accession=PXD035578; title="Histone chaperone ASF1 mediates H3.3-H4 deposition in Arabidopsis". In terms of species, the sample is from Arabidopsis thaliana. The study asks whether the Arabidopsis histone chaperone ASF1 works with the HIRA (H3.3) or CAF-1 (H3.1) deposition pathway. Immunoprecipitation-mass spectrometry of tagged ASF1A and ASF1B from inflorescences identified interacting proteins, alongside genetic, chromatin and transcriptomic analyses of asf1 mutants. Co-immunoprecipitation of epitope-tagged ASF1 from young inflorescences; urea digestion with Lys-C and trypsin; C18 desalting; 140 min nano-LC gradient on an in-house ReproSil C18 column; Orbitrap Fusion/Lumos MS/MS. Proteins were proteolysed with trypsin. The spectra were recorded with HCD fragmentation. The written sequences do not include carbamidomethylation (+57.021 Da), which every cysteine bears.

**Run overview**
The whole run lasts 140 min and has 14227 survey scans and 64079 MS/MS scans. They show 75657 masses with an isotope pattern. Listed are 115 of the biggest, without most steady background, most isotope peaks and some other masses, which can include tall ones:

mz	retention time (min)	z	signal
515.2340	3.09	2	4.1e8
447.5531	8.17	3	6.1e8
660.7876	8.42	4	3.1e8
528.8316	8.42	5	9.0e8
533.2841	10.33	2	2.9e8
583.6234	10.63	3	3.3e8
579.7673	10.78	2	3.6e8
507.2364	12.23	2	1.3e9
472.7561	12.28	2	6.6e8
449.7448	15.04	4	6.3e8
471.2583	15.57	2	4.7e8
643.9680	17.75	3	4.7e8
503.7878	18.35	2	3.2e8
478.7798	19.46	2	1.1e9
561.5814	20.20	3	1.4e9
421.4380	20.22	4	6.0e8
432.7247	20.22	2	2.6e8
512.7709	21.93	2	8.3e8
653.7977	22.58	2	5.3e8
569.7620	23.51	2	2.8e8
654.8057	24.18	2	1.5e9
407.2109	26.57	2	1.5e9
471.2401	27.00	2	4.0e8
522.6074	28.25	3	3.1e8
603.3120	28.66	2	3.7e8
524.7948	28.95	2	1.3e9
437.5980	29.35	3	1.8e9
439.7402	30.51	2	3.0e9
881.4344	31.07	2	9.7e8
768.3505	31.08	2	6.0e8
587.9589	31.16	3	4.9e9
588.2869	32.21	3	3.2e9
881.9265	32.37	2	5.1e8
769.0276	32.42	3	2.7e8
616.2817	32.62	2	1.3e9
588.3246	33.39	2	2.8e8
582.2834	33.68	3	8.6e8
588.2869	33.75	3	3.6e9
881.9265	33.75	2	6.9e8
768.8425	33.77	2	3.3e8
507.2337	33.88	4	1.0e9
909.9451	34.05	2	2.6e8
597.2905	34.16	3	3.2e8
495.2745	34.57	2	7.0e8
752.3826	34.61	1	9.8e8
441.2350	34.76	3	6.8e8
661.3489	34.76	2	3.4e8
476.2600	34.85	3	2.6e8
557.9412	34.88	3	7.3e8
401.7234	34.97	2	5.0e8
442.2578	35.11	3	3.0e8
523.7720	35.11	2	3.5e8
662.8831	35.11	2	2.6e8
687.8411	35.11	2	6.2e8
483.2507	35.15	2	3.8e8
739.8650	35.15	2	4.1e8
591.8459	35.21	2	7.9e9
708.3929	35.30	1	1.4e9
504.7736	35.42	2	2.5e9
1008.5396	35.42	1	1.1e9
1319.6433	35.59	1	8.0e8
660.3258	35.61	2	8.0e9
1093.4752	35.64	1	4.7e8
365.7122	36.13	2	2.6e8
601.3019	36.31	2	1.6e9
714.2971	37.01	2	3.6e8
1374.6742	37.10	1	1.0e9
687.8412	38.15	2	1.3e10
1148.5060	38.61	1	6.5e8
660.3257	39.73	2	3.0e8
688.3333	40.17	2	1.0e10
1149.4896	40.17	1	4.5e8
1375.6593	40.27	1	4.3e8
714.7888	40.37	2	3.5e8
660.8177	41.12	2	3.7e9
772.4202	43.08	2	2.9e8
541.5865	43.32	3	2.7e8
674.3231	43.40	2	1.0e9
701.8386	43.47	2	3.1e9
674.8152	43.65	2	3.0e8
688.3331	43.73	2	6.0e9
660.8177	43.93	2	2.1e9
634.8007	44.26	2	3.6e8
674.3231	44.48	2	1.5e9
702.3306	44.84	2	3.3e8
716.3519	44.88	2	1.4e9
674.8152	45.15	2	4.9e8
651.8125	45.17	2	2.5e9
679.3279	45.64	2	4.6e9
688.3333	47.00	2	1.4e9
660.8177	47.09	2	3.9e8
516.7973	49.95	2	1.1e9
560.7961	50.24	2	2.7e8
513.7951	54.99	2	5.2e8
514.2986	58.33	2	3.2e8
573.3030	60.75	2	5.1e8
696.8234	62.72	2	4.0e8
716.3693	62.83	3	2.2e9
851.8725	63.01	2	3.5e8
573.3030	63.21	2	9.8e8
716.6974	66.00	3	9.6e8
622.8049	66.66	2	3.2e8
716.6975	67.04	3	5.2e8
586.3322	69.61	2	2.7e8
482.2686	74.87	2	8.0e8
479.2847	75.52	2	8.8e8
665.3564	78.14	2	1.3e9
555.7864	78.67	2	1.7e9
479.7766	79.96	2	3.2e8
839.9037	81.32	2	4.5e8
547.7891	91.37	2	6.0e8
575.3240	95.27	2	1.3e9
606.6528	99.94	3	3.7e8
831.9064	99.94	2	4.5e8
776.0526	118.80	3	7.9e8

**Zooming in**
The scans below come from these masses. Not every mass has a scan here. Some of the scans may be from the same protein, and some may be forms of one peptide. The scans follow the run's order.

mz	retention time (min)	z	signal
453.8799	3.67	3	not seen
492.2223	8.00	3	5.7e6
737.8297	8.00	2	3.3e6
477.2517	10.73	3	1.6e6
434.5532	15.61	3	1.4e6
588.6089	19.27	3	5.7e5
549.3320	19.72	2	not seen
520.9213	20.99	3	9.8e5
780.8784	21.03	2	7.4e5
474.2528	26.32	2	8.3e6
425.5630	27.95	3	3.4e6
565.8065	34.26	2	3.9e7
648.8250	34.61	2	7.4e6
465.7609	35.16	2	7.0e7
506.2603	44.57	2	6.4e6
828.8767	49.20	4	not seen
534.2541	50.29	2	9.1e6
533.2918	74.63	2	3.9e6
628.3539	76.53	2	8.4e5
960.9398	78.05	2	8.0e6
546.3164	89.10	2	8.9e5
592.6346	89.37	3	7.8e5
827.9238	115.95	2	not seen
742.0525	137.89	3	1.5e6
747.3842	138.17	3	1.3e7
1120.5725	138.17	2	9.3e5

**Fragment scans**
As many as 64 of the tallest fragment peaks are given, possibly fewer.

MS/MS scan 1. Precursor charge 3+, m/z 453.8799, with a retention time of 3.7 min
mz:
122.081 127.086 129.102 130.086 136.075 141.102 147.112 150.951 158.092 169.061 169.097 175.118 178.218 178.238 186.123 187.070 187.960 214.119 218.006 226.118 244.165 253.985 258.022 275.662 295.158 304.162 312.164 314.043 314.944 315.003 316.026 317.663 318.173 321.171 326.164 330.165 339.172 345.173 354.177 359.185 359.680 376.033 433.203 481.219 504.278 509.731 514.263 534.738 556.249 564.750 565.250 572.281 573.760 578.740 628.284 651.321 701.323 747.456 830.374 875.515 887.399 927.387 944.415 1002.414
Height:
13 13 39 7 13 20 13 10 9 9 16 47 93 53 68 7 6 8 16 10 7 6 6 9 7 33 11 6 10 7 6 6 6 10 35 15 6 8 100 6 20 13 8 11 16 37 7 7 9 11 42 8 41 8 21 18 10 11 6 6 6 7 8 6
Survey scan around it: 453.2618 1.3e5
Labelled peaks:
175.118  y1 +R
304.162  y2 +E
433.203  y3 +E
295.158  y4^2+ +R
359.680  y5^2+ +E
481.219  y8^2+ +GGE
509.731  y9^2+ +G
573.760  y10^2+ +Q
214.119  b2 +NV
158.092  y1-NH3
572.281  y4-NH3
701.323  y5-NH3
830.374  y6-NH3
944.415  y8-NH3
564.750  y10-H2O^2+
565.250  y10-NH3^2+
186.123  a2
Proposed sequence: NVQGGGEEREER [99%]
Source protein: S5 DRBM domain-containing protein (At1g64880, A0A178WD24)

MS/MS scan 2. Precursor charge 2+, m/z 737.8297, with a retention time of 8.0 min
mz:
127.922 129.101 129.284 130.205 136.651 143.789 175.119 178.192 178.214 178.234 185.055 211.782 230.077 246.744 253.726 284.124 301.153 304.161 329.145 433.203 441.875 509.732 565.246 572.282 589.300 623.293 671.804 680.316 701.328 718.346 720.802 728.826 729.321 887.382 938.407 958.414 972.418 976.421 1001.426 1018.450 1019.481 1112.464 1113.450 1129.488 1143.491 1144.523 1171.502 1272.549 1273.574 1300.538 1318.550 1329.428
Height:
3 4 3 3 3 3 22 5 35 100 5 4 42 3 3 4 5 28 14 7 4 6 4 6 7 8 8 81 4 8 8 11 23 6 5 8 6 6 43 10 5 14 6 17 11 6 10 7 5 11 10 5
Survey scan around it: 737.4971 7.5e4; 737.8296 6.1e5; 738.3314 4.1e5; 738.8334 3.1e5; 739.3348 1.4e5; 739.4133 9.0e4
Relative to scan 1, this peptide measures about 115.03 Da heavier. Recurring here: scan 1's y1, y2, y3 and y9^2+. Moved by the same mass: scan 1's b2 to 329.145 (b3 here).
Labelled peaks:
175.119  y1 +R
304.161  y2 +E
433.203  y3 +E
589.300  y4 +R
718.346  y5 +E
1018.450  y9
509.732  y9^2+
623.293  y11^2+ +VQ
680.316  y12^2+ +N
230.077  b2 +DN
329.145  b3 +V
1171.502  b11
1300.538  b12 +E
572.282  y4-NH3
887.382  y7-NH3
1001.426  y9-NH3
1129.488  y10-NH3
565.246  y10-NH3^2+
671.804  y12-NH3^2+
301.153  a3
1272.549  a12
728.826  parent-H2O^2+
729.321  parent-NH3^2+
Proposed sequence: DNVQGGGEEREER [99%]
Source protein: S5 DRBM domain-containing protein (At1g64880, A0A178WD24)

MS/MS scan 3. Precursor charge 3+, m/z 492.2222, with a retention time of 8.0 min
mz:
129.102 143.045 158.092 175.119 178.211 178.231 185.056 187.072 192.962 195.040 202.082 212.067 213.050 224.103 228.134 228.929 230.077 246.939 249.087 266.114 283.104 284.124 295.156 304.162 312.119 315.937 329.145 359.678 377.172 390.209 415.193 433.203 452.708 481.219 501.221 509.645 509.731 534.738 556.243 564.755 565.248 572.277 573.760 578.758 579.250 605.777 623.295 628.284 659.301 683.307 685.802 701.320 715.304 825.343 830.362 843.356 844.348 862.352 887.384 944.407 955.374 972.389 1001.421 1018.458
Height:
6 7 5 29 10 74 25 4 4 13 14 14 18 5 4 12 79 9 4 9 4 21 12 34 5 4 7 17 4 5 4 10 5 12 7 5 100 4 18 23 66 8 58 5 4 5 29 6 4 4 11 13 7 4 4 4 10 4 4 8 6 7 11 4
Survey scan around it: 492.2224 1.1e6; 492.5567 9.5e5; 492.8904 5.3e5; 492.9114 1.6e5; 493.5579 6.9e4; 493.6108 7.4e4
Same neutral mass as scan 2, in a different charge state and at about the same time. The peaks in common include that scan's b2, b3, y1, y2, y3, y9, y9^2+ and y11^2+.
Labelled peaks:
175.119  y1 +R
304.162  y2 +E
433.203  y3 +E
295.156  y4^2+ +R
359.678  y5^2+ +E
452.708  y7^2+ +GE
481.219  y8^2+ +G
1018.458  y9 +G
509.731  y9^2+
573.760  y10^2+ +Q
623.295  y11^2+ +V
230.077  b2 +DN
329.145  b3 +V
158.092  y1-NH3
415.193  y3-H2O
572.277  y4-NH3
701.320  y5-NH3
830.362  y6-NH3
887.384  y7-NH3
944.407  y8-NH3
1001.421  y9-NH3
501.221  y9-NH3^2+
564.755  y10-H2O^2+
565.248  y10-NH3^2+
212.067  b2-H2O
213.050  b2-NH3
312.119  b3-NH3
202.082  a2
187.072  internal-GE
228.134  internal-VQ
Proposed sequence: DNVQGGGEEREER [99%]
Source protein: S5 DRBM domain-containing protein (At1g64880, A0A178WD24)

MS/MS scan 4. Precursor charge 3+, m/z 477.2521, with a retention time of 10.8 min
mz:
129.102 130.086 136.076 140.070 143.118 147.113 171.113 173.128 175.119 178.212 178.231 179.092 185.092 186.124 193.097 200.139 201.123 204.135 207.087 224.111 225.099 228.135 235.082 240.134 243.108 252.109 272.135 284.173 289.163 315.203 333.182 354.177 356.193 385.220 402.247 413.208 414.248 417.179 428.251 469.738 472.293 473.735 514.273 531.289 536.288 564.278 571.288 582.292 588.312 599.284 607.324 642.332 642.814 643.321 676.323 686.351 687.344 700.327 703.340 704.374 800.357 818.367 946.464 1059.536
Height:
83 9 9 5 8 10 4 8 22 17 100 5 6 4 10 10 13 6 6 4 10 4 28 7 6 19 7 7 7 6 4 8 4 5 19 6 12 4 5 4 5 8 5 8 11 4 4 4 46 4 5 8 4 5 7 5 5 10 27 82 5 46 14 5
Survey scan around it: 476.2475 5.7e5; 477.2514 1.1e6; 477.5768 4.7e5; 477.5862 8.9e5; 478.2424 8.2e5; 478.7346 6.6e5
Labelled peaks:
175.119  y1 +R
289.163  y2 +N
402.247  y3 +L
531.289  y4 +E
588.312  y5 +G
703.340  y6 +D
818.367  y7 +D
946.464  y8 +K
473.735  y8^2+
1059.536  y9 +L
272.135  y2-NH3
385.220  y3-NH3
800.357  y7-H2O
642.814  y11-NH3^2+
240.134  b2-NH3
354.177  b3-NH3
413.208  b7-NH3^2+
356.193  internal-QNL
643.321  y11-NH3^2+ isotope
Proposed sequence: KQNLKDDGELNR [99%]
Source protein: S5 DRBM domain-containing protein (At1g64880, A0A178WD24)

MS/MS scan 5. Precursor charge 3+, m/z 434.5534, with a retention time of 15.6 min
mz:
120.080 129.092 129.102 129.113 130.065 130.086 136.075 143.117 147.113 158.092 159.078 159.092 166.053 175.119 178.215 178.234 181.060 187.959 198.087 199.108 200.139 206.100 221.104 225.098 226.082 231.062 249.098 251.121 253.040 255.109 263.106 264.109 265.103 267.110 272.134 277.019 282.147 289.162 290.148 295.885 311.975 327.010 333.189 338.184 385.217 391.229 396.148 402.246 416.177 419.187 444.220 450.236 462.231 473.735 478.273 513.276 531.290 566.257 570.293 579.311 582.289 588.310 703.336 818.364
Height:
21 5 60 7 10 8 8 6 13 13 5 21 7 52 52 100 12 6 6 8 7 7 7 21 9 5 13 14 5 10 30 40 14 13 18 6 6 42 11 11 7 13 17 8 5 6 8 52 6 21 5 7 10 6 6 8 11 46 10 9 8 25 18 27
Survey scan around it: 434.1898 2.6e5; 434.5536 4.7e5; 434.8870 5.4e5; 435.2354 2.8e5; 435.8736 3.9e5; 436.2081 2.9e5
Compared with scan 4, the neutral mass is about 128.10 Da lighter. Shared peaks include that scan's y1, y2, y3, y4, y5, y6, y7 and y8^2+.
Labelled peaks:
175.119  y1 +R
289.162  y2 +N
402.246  y3 +L
531.290  y4 +E
588.310  y5 +G
703.336  y6 +D
818.364  y7 +D
473.735  y8^2+ +K
158.092  y1-NH3
272.134  y2-NH3
385.217  y3-NH3
513.276  y4-H2O
225.098  b2-H2O
226.082  b2-NH3
338.184  b3-H2O
582.289  b5-NH3
416.177  internal-KDDG
129.113  imm(R)
Proposed sequence: QNLKDDGELNR [99%]
Source protein: S5 DRBM domain-containing protein (At1g64880, A0A178WD24)

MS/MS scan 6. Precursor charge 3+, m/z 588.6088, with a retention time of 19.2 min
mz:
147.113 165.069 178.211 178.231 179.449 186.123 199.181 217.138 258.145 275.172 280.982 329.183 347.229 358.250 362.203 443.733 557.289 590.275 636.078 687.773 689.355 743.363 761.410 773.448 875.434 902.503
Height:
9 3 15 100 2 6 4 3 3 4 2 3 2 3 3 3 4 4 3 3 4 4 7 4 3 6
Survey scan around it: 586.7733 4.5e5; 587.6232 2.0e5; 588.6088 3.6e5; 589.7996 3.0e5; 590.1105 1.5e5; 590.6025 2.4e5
Labelled peaks:
147.113  y1 +K
275.172  y2 +Q
590.275  y5 +DEA
689.355  y6 +V
329.183  b3 +KAE
557.289  b5 +DL
743.363  b7 +GE
258.145  y2-NH3
Proposed sequence: KAEDLGEQGM(+15.99)VDEAQK [90%]
Source protein: LUC7 related protein (UNE6, A0A1I9LRM4)

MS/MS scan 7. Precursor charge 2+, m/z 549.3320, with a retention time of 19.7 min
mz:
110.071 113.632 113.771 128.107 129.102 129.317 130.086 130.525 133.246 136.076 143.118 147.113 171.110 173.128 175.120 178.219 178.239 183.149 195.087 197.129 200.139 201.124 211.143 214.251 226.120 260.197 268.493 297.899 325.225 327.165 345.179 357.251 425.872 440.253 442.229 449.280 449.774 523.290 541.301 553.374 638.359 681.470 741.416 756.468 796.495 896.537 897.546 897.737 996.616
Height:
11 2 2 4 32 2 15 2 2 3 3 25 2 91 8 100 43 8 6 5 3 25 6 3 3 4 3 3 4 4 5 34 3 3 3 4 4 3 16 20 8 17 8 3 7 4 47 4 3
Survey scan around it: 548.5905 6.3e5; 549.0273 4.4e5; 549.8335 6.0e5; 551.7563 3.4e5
Labelled peaks:
147.113  y1 +K
260.197  y2 +L
357.251  y3 +P
897.546  y9
449.280  y9^2+
201.124  b2 +IS
741.416  b8
129.102  y1-H2O
130.086  y1-NH3
173.128  a2
183.149  internal-PL-CO
211.143  internal-PL
Proposed sequence: ISVGDVLGPLK [90%]
Source protein: Cytochrome P450, family 712, subfamily A, polypeptide 1 (CYP712A1, O48532)

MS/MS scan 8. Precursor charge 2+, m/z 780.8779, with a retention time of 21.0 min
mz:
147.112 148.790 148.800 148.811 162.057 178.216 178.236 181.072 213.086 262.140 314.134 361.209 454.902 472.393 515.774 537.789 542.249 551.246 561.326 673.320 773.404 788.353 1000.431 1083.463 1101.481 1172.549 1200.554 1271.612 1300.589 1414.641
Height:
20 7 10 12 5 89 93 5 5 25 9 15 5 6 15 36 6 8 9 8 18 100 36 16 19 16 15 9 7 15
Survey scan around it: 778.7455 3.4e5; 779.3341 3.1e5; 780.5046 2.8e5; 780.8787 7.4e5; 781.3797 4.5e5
Labelled peaks:
147.112  y1 +K
262.140  y2 +D
361.209  y3 +V
561.326  y5 +TV
773.404  y7 +PD
673.320  b6
788.353  b7 +D
1000.431  b9 +PD
1101.481  b10 +T
551.246  b10^2+
1200.554  b11 +V
1414.641  b13 +VD
1300.589  y12-NH3
542.249  b5-NH3
1083.463  b10-H2O
1172.549  a11
213.086  internal-DP
314.134  internal-PDT
Proposed sequence: SRSEVNDPDTVVDK [99%]
Source protein: Protein REDUCED CHLOROPLAST COVERAGE 3 (REC3, F4HZK4)

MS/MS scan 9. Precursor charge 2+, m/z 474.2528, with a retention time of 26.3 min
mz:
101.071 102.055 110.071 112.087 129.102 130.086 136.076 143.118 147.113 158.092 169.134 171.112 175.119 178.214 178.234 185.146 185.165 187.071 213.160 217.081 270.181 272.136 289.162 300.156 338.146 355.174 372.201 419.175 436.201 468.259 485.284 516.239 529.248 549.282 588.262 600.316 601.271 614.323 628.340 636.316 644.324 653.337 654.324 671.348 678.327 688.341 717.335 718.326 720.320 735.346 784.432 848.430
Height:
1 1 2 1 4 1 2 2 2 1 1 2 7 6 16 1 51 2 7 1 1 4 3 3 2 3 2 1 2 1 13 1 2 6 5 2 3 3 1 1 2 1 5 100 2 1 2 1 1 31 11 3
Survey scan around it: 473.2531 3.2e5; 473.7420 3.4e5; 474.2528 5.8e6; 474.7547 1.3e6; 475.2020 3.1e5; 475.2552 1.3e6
Labelled peaks:
175.119  y1 +R
289.162  y2 +N
436.201  y3 +M(+15.99)
549.282  y4 +L
678.327  y5 +E
735.346  y6 +G
848.430  y7 +I
213.160  b2 +VI
270.181  b3 +G
158.092  y1-NH3
272.136  y2-NH3
372.201  y3-CH4SO
419.175  y3-NH3
485.284  y4-CH4SO
614.323  y5-CH4SO
671.348  y6-CH4SO
717.335  y6-H2O
718.326  y6-NH3
784.432  y7-CH4SO
185.165  a2
300.156  internal-IGE
102.055  imm(E)
112.087  imm(R-NH3)
Proposed sequence: VIGELM(+15.99)NR [99%]
Source protein: S5 DRBM domain-containing protein (At1g64880, A0A178WD24)

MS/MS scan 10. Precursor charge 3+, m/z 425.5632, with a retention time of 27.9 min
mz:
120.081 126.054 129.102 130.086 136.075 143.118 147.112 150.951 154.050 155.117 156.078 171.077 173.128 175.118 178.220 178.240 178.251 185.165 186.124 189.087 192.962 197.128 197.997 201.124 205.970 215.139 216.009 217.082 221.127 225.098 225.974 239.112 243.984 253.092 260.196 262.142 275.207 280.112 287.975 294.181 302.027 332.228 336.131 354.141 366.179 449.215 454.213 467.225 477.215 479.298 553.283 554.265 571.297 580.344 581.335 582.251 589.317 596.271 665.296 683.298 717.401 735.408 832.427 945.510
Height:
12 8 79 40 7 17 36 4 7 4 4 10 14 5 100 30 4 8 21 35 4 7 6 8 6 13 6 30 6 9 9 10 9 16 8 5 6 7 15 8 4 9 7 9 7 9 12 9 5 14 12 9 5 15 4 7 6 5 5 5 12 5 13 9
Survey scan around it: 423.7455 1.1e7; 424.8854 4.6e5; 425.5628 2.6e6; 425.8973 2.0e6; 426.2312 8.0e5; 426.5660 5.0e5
Labelled peaks:
147.112  y1 +K
275.207  y2 +K
332.228  y3 +G
479.298  y4 +F
580.344  y5 +T
717.401  y6 +H
832.427  y7 +D
945.510  y8 +L
201.124  b2 +LS
129.102  y1-H2O
130.086  y1-NH3
173.128  a2
336.131  internal-DHT-H2O
354.141  internal-DHT
366.179  internal-LDH
467.225  internal-LDHT
120.081  imm(F)
Proposed sequence: LSELDHTFGKK [99%]
Source protein: S5 DRBM domain-containing protein (At1g64880, A0A178WD24)

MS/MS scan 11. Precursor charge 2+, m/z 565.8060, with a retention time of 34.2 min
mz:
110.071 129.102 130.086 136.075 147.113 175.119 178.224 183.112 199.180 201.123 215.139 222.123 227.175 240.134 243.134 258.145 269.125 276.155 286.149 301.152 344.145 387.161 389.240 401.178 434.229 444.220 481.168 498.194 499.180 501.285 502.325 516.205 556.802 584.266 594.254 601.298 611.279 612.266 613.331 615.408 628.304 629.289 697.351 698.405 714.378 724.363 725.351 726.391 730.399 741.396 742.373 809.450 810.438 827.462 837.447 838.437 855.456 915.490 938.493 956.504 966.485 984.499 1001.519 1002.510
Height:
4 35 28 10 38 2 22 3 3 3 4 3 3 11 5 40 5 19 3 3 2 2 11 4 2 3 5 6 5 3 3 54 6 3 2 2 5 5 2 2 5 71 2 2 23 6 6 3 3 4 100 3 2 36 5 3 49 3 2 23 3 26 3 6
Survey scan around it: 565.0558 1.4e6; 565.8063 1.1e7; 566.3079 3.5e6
Labelled peaks:
147.113  y1 +K
276.155  y2 +E
389.240  y3 +L
502.325  y4 +L
615.408  y5 +I
501.285  y8^2+ +RDD
286.149  b2 +ER
401.178  b3 +D
516.205  b4 +D
629.289  b5 +I
742.373  b6 +L
855.456  b7 +L
984.499  b8 +E
129.102  y1-H2O
130.086  y1-NH3
258.145  y2-H2O
269.125  b2-NH3
498.194  b4-H2O
499.180  b4-NH3
611.279  b5-H2O
612.266  b5-NH3
724.363  b6-H2O
725.351  b6-NH3
837.447  b7-H2O
838.437  b7-NH3
966.485  b8-H2O
601.298  a5
714.378  a6
827.462  a7
956.504  a8
556.802  parent-H2O^2+
199.180  internal-IL-CO
215.139  internal-LE-CO
227.175  internal-IL
243.134  internal-LE
344.145  internal-DDI
387.161  internal-RDD
Proposed sequence: ERDDILLEK [99%]
Source protein: S5 DRBM domain-containing protein (At1g64880, A0A178WD24)

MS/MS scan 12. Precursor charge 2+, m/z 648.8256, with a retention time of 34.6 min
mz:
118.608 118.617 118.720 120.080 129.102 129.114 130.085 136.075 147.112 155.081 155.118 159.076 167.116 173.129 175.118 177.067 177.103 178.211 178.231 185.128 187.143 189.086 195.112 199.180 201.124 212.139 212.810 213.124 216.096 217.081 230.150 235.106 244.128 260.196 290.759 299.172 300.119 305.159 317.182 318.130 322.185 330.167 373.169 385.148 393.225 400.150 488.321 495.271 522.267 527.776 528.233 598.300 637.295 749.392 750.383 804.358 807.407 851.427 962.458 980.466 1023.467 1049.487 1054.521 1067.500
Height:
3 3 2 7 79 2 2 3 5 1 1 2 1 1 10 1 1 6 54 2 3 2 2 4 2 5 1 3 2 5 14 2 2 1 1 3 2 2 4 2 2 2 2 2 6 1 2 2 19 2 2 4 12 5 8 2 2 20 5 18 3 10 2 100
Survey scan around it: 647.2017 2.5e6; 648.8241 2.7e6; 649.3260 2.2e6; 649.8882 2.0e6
Labelled peaks:
175.118  y1 +R
322.185  y2 +F
393.225  y3 +A
522.267  y4 +E
637.295  y5 +D
750.383  y6 +L
851.427  y7 +T
980.466  y8 +E
1067.500  y9 +S
598.300  y10^2+ +K
230.150  b2 +TK
317.182  b3 +S
305.159  y2-NH3
962.458  y8-H2O
1049.487  y9-H2O
212.139  b2-H2O
213.124  b2-NH3
299.172  b3-H2O
189.086  internal-SE-CO
217.081  internal-SE
300.119  internal-SET-H2O
318.130  internal-SET
330.167  internal-TLD
120.080  imm(F)
129.114  imm(R)
Proposed sequence: TKSETLDEAFR [99%]
Source protein: S5 DRBM domain-containing protein (At1g64880, A0A178WD24)

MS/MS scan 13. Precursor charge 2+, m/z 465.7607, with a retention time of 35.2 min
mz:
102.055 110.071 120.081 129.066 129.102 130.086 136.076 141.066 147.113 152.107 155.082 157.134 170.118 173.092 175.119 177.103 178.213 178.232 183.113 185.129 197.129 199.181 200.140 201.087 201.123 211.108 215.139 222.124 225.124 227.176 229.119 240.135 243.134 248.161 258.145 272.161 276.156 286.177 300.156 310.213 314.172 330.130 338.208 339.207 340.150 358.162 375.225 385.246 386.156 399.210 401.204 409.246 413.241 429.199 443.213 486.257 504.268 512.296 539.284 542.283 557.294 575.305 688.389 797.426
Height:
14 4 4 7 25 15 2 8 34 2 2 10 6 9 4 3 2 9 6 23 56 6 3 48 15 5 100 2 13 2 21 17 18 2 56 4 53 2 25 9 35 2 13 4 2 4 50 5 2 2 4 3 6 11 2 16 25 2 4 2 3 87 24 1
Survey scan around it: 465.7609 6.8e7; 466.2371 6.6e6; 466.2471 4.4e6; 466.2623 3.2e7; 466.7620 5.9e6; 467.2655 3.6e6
Labelled peaks:
147.113  y1 +K
276.156  y2 +E
375.225  y3 +V
504.268  y4 +E
575.305  y5 +A
688.389  y6 +I
243.134  b2 +EL
129.102  y1-H2O
130.086  y1-NH3
258.145  y2-H2O
486.257  y4-H2O
557.294  y5-H2O
225.124  b2-H2O
338.208  b3-H2O
409.246  b4-H2O
102.055  a1
215.139  a2
157.134  internal-IA-CO
173.092  internal-AE-CO
185.129  internal-IA
199.181  internal-LI-CO
201.087  internal-AE
201.123  internal-EV-CO
211.108  internal-EV-H2O
227.176  internal-LI
229.119  internal-EV
300.156  internal-AEV
314.172  internal-IAE
340.150  internal-EVE-H2O
358.162  internal-EVE
413.241  internal-IAEV
429.199  internal-AEVE
Proposed sequence: ELIAEVEK [99%]
Source protein: S5 DRBM domain-containing protein (At1g64880, A0A178WD24)

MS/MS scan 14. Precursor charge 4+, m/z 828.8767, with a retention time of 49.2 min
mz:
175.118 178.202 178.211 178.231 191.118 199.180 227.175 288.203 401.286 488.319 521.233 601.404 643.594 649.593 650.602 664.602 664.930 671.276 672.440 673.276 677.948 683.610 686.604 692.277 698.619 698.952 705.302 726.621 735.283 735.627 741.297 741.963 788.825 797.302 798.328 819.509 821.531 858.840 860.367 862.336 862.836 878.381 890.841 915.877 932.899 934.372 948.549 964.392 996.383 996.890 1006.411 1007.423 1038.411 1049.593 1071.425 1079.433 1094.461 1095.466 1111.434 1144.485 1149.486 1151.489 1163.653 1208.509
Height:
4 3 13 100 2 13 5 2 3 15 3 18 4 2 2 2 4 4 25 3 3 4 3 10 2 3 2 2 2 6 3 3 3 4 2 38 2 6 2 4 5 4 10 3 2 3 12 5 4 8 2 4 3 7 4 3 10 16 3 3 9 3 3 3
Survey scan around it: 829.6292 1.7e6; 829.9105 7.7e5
Labelled peaks: no assignments
Proposed sequence: no reliable match

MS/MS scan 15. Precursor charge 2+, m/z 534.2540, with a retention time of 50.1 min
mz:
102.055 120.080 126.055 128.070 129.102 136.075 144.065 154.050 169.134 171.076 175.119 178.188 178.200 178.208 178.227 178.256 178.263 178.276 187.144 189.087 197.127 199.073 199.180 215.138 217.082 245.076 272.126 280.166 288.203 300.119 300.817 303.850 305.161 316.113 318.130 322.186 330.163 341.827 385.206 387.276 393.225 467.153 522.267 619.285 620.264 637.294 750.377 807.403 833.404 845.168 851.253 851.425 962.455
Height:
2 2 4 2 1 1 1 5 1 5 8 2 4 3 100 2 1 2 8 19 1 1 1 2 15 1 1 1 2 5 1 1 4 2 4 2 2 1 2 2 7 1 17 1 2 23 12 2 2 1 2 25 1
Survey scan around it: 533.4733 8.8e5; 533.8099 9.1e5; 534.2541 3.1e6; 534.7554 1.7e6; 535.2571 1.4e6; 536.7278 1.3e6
Relative to scan 12, this peptide measures about 229.14 Da lighter. The peaks in common include that scan's y1, y2, y3, y4, y5, y6 and y7.
Labelled peaks:
175.119  y1 +R
322.186  y2 +F
393.225  y3 +A
522.267  y4 +E
637.294  y5 +D
750.377  y6 +L
851.425  y7 +T
217.082  b2 +SE
318.130  b3 +T
305.161  y2-NH3
619.285  y5-H2O
620.264  y5-NH3
962.455  y8-H2O
199.073  b2-H2O
300.119  b3-H2O
189.087  a2
187.144  internal-TL-CO
197.127  internal-TL-H2O
215.138  internal-TL
245.076  internal-DE
316.113  internal-DEA
330.163  internal-TLD
102.055  imm(E)
120.080  imm(F)
Proposed sequence: SETLDEAFR [99%]
Source protein: S5 DRBM domain-containing protein (At1g64880, A0A178WD24)

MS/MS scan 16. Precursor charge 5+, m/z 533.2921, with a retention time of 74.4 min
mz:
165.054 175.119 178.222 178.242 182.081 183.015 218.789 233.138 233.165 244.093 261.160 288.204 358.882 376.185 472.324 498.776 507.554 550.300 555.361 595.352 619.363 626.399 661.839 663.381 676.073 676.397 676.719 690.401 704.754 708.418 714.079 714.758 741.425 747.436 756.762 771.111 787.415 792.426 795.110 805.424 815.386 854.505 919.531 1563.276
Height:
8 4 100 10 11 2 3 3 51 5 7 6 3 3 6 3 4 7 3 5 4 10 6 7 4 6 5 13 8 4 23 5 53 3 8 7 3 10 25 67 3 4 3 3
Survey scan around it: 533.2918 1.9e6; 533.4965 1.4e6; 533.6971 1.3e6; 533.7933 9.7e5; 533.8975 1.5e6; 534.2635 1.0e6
Labelled peaks: no assignments
Proposed sequence: no reliable match

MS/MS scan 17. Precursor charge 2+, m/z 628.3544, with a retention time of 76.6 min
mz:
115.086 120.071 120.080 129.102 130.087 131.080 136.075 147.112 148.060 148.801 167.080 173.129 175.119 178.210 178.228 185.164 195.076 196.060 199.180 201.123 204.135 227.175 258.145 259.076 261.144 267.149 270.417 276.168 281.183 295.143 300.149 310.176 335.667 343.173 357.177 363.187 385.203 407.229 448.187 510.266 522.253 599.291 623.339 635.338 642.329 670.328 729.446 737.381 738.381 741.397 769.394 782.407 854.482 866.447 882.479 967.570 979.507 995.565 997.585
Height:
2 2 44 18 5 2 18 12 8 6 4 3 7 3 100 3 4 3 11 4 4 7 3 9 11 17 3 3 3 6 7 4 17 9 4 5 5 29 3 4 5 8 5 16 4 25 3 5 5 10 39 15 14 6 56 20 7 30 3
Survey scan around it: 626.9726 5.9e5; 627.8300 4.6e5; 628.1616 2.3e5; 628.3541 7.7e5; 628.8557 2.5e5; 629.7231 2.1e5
Labelled peaks:
148.060  y1 +E
261.144  y2 +L
343.173  b3 +RAD
599.291  b5 +QQ
300.149  b5^2+
670.328  b6 +A
335.667  b6^2+
769.394  b7 +V
385.203  b7^2+
882.479  b8 +L
995.565  b9 +L
642.329  a6
741.397  a7
854.482  a8
967.570  a9
Proposed sequence: RADQQAVLLLE [99%]
Source protein: LUC7 related protein (UNE6, A0A1I9LRM4)

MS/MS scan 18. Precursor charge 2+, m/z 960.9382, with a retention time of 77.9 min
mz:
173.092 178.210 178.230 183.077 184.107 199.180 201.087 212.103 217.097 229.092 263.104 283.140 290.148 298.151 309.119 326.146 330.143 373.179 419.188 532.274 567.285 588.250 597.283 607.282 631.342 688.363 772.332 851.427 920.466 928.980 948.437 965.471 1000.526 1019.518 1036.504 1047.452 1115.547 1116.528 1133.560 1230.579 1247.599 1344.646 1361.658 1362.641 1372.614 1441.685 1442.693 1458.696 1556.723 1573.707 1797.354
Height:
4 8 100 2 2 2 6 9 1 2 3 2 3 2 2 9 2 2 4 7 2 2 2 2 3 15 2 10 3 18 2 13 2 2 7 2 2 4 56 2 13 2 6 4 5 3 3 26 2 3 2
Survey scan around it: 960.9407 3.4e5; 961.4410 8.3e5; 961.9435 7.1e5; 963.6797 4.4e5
Labelled peaks:
290.148  y2 +RD
419.188  y3 +E
532.274  y4 +I
631.342  y5 +V
688.363  y6 +G
851.427  y7 +Y
965.471  y8 +N
1036.504  y9 +A
1133.560  y10 +P
567.285  y10^2+
1247.599  y11 +N
1361.658  y12 +N
1458.696  y13 +P
1573.707  y14 +D
201.087  b2 +EA
948.437  y8-NH3
1115.547  y10-H2O
1116.528  y10-NH3
1230.579  y11-NH3
1441.685  y13-NH3
183.077  b2-H2O
330.143  b3-H2O
173.092  a2
184.107  internal-PN-CO
212.103  internal-PN
229.092  internal-NN
263.104  internal-FD
283.140  internal-NPA
326.146  internal-PNN
1442.693  y13-NH3 isotope
Proposed sequence: EAFDPNNPANYGVIERD [99%]
Source protein: S5 DRBM domain-containing protein (At1g64880, A0A178WD24)

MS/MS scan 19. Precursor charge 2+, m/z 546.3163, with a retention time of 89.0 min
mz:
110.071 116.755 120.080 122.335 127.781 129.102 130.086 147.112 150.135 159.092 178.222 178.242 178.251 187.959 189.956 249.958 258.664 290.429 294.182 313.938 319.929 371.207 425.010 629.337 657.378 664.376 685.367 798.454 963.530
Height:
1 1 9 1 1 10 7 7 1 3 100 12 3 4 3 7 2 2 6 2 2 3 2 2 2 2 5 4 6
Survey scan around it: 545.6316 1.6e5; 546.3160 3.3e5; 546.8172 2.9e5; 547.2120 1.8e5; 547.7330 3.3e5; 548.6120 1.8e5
Labelled peaks:
147.112  y1 +K
294.182  y2 +F
664.376  y5 +WAL
963.530  y8 +GEI
685.367  b6
798.454  b7 +L
129.102  y1-H2O
130.086  y1-NH3
371.207  internal-IWA
120.080  imm(F)
159.092  imm(W)
Proposed sequence: KGEIWALFK [90%]
Source protein: J domain-containing protein (C24_LOCUS11789, A0A5S9XAS4)

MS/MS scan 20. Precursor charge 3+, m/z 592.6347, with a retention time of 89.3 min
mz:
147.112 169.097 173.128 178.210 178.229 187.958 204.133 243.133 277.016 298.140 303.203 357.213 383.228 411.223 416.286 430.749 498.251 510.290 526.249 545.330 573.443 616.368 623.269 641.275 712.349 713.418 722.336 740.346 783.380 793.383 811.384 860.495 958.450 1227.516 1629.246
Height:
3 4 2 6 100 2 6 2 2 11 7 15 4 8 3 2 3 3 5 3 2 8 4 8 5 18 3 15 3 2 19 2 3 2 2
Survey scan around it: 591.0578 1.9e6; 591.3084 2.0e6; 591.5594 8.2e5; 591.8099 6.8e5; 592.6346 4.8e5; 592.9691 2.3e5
Labelled peaks: no assignments
Proposed sequence: unassigned

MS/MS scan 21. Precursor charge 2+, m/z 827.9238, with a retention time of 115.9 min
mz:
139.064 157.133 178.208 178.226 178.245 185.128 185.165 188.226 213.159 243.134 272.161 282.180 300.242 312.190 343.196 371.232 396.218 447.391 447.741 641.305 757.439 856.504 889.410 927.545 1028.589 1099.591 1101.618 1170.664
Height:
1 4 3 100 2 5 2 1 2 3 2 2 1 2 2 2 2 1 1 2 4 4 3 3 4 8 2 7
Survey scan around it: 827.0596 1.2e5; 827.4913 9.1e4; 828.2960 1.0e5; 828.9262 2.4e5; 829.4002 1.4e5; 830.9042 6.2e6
Labelled peaks:
641.305  y5
889.410  y7 +TF
185.128  b2 +AI
157.133  a2
Proposed sequence: AILEEPITFAEMYK [60%]
Source protein: Naringenin,2-oxoglutarate 3-dioxygenase (F3H, Q9S818), if the peptide is right

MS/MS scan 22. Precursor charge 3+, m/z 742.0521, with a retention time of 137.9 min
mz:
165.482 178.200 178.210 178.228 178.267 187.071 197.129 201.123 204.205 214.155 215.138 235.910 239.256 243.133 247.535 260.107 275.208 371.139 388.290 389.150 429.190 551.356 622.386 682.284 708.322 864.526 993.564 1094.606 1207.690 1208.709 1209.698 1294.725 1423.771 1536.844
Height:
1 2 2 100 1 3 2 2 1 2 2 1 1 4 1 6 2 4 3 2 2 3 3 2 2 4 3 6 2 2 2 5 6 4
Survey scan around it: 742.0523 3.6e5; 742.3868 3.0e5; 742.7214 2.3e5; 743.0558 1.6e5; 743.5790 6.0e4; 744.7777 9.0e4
Labelled peaks:
275.208  y2 +KK
388.290  y3 +L
551.356  y4 +Y
622.386  y5 +A
864.526  y7 +EL
993.564  y8 +E
1094.606  y9 +T
1207.690  y10 +L
1294.725  y11 +S
1423.771  y12 +E
1536.844  y13 +I
187.071  b2 +AD
429.190  b4 +LE
371.139  internal-EMQ-H2O
389.150  internal-EMQ
Proposed sequence: ADLEMQIESLTEELAYLKK [99%]
Source protein: Keratin, type I cytoskeletal 10 (KRT10, P13645, Homo sapiens) (or a close relative), a common contaminant

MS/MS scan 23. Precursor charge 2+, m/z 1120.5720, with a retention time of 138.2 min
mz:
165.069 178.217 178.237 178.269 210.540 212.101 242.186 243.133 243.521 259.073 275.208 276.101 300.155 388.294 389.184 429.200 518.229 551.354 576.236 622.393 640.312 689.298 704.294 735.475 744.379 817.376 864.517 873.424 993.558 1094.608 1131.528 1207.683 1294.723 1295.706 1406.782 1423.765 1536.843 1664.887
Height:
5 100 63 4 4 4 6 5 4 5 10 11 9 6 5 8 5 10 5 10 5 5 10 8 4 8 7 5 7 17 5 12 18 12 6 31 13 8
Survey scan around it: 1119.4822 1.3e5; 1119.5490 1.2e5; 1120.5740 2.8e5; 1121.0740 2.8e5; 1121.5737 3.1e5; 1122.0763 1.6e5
Against scan 22, this peptide measures about 15.99 Da heavier. Recurring here: scan 22's y5, y7, y8, y9, y10, y11, y12 and y13.
Labelled peaks:
275.208  y2 +KK
388.294  y3 +L
551.354  y4 +Y
622.393  y5 +A
735.475  y6 +L
864.517  y7 +E
993.558  y8 +E
1094.608  y9 +T
1207.683  y10 +L
1294.723  y11 +S
1423.765  y12 +E
1536.843  y13 +I
1664.887  y14 +Q
300.155  b3 +ADL
429.200  b4 +E
576.236  b5 +M(+15.99)
704.294  b6 +Q
817.376  b7 +I
242.186  internal-LK
243.133  internal-LE
276.101  internal-M(+15.99)Q
389.184  internal-M(+15.99)QI
518.229  internal-LEM(+15.99)Q
Proposed sequence: ADLEM(+15.99)QIESLTEELAYLKK [99%]
Source protein: Keratin, type I cytoskeletal 10 (KRT10, P13645, Homo sapiens) (or a close relative), a common contaminant

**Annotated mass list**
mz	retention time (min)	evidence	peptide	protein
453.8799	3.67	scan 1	NVQGGGEEREER	S5 DRBM domain-containing protein (A0A178WD24)
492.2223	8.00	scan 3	DNVQGGGEEREER	S5 DRBM domain-containing protein (A0A178WD24)
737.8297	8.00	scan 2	DNVQGGGEEREER	S5 DRBM domain-containing protein (A0A178WD24)
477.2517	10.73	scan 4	KQNLKDDGELNR	S5 DRBM domain-containing protein (A0A178WD24)
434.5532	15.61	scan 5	QNLKDDGELNR	S5 DRBM domain-containing protein (A0A178WD24)
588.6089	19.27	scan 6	KAEDLGEQGM(+15.99)VDEAQK	UNE6
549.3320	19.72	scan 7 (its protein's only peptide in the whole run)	ISVGDVLGPLK	CYP712A1 (rests on one peptide)
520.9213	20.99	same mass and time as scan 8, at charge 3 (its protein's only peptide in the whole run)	SRSEVNDPDTVVDK	REC3 (rests on one peptide)
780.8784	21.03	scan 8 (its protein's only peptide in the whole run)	SRSEVNDPDTVVDK	REC3 (rests on one peptide)
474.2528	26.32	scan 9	VIGELM(+15.99)NR	S5 DRBM domain-containing protein (A0A178WD24)
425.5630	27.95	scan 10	LSELDHTFGKK	S5 DRBM domain-containing protein (A0A178WD24)
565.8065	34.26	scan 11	ERDDILLEK	S5 DRBM domain-containing protein (A0A178WD24)
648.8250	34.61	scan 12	TKSETLDEAFR	S5 DRBM domain-containing protein (A0A178WD24)
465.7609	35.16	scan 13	ELIAEVEK	S5 DRBM domain-containing protein (A0A178WD24)
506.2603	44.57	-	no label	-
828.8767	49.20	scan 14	no label	-
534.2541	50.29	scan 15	SETLDEAFR	S5 DRBM domain-containing protein (A0A178WD24)
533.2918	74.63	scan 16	no label	-
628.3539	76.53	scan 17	RADQQAVLLLE	UNE6
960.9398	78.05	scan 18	EAFDPNNPANYGVIERD	S5 DRBM domain-containing protein (A0A178WD24)
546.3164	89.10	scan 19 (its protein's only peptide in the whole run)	KGEIWALFK	J domain-containing protein (A0A5S9XAS4) (rests on one peptide)
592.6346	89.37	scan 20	no label	-
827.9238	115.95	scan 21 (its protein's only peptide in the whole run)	AILEEPITFAEMYK (uncertain)	F3H, if the peptide is right (rests on one peptide)
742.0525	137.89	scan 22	ADLEMQIESLTEELAYLKK	KRT10 of Homo sapiens (or a close relative), a contaminant
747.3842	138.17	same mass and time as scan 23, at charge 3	ADLEM(+15.99)QIESLTEELAYLKK	KRT10 of Homo sapiens (or a close relative), a contaminant
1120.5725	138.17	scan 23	ADLEM(+15.99)QIESLTEELAYLKK	KRT10 of Homo sapiens (or a close relative), a contaminant

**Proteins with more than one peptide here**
- Scans 1, 2, 3, 4, 5, 9, 10, 11, 12, 13, 15 and 18: 11 peptides of S5 DRBM domain-containing protein (At1g64880, A0A178WD24). These scans cover residues 82-89, 128-139, 180-190, 211-218, 245-273, 297-305 and 317-327 of its 515 residues.
- Scans 6 and 17: 2 peptides of LUC7 related protein (UNE6, A0A1I9LRM4). These scans cover residues 245-255 and 294-309 of its 480 residues.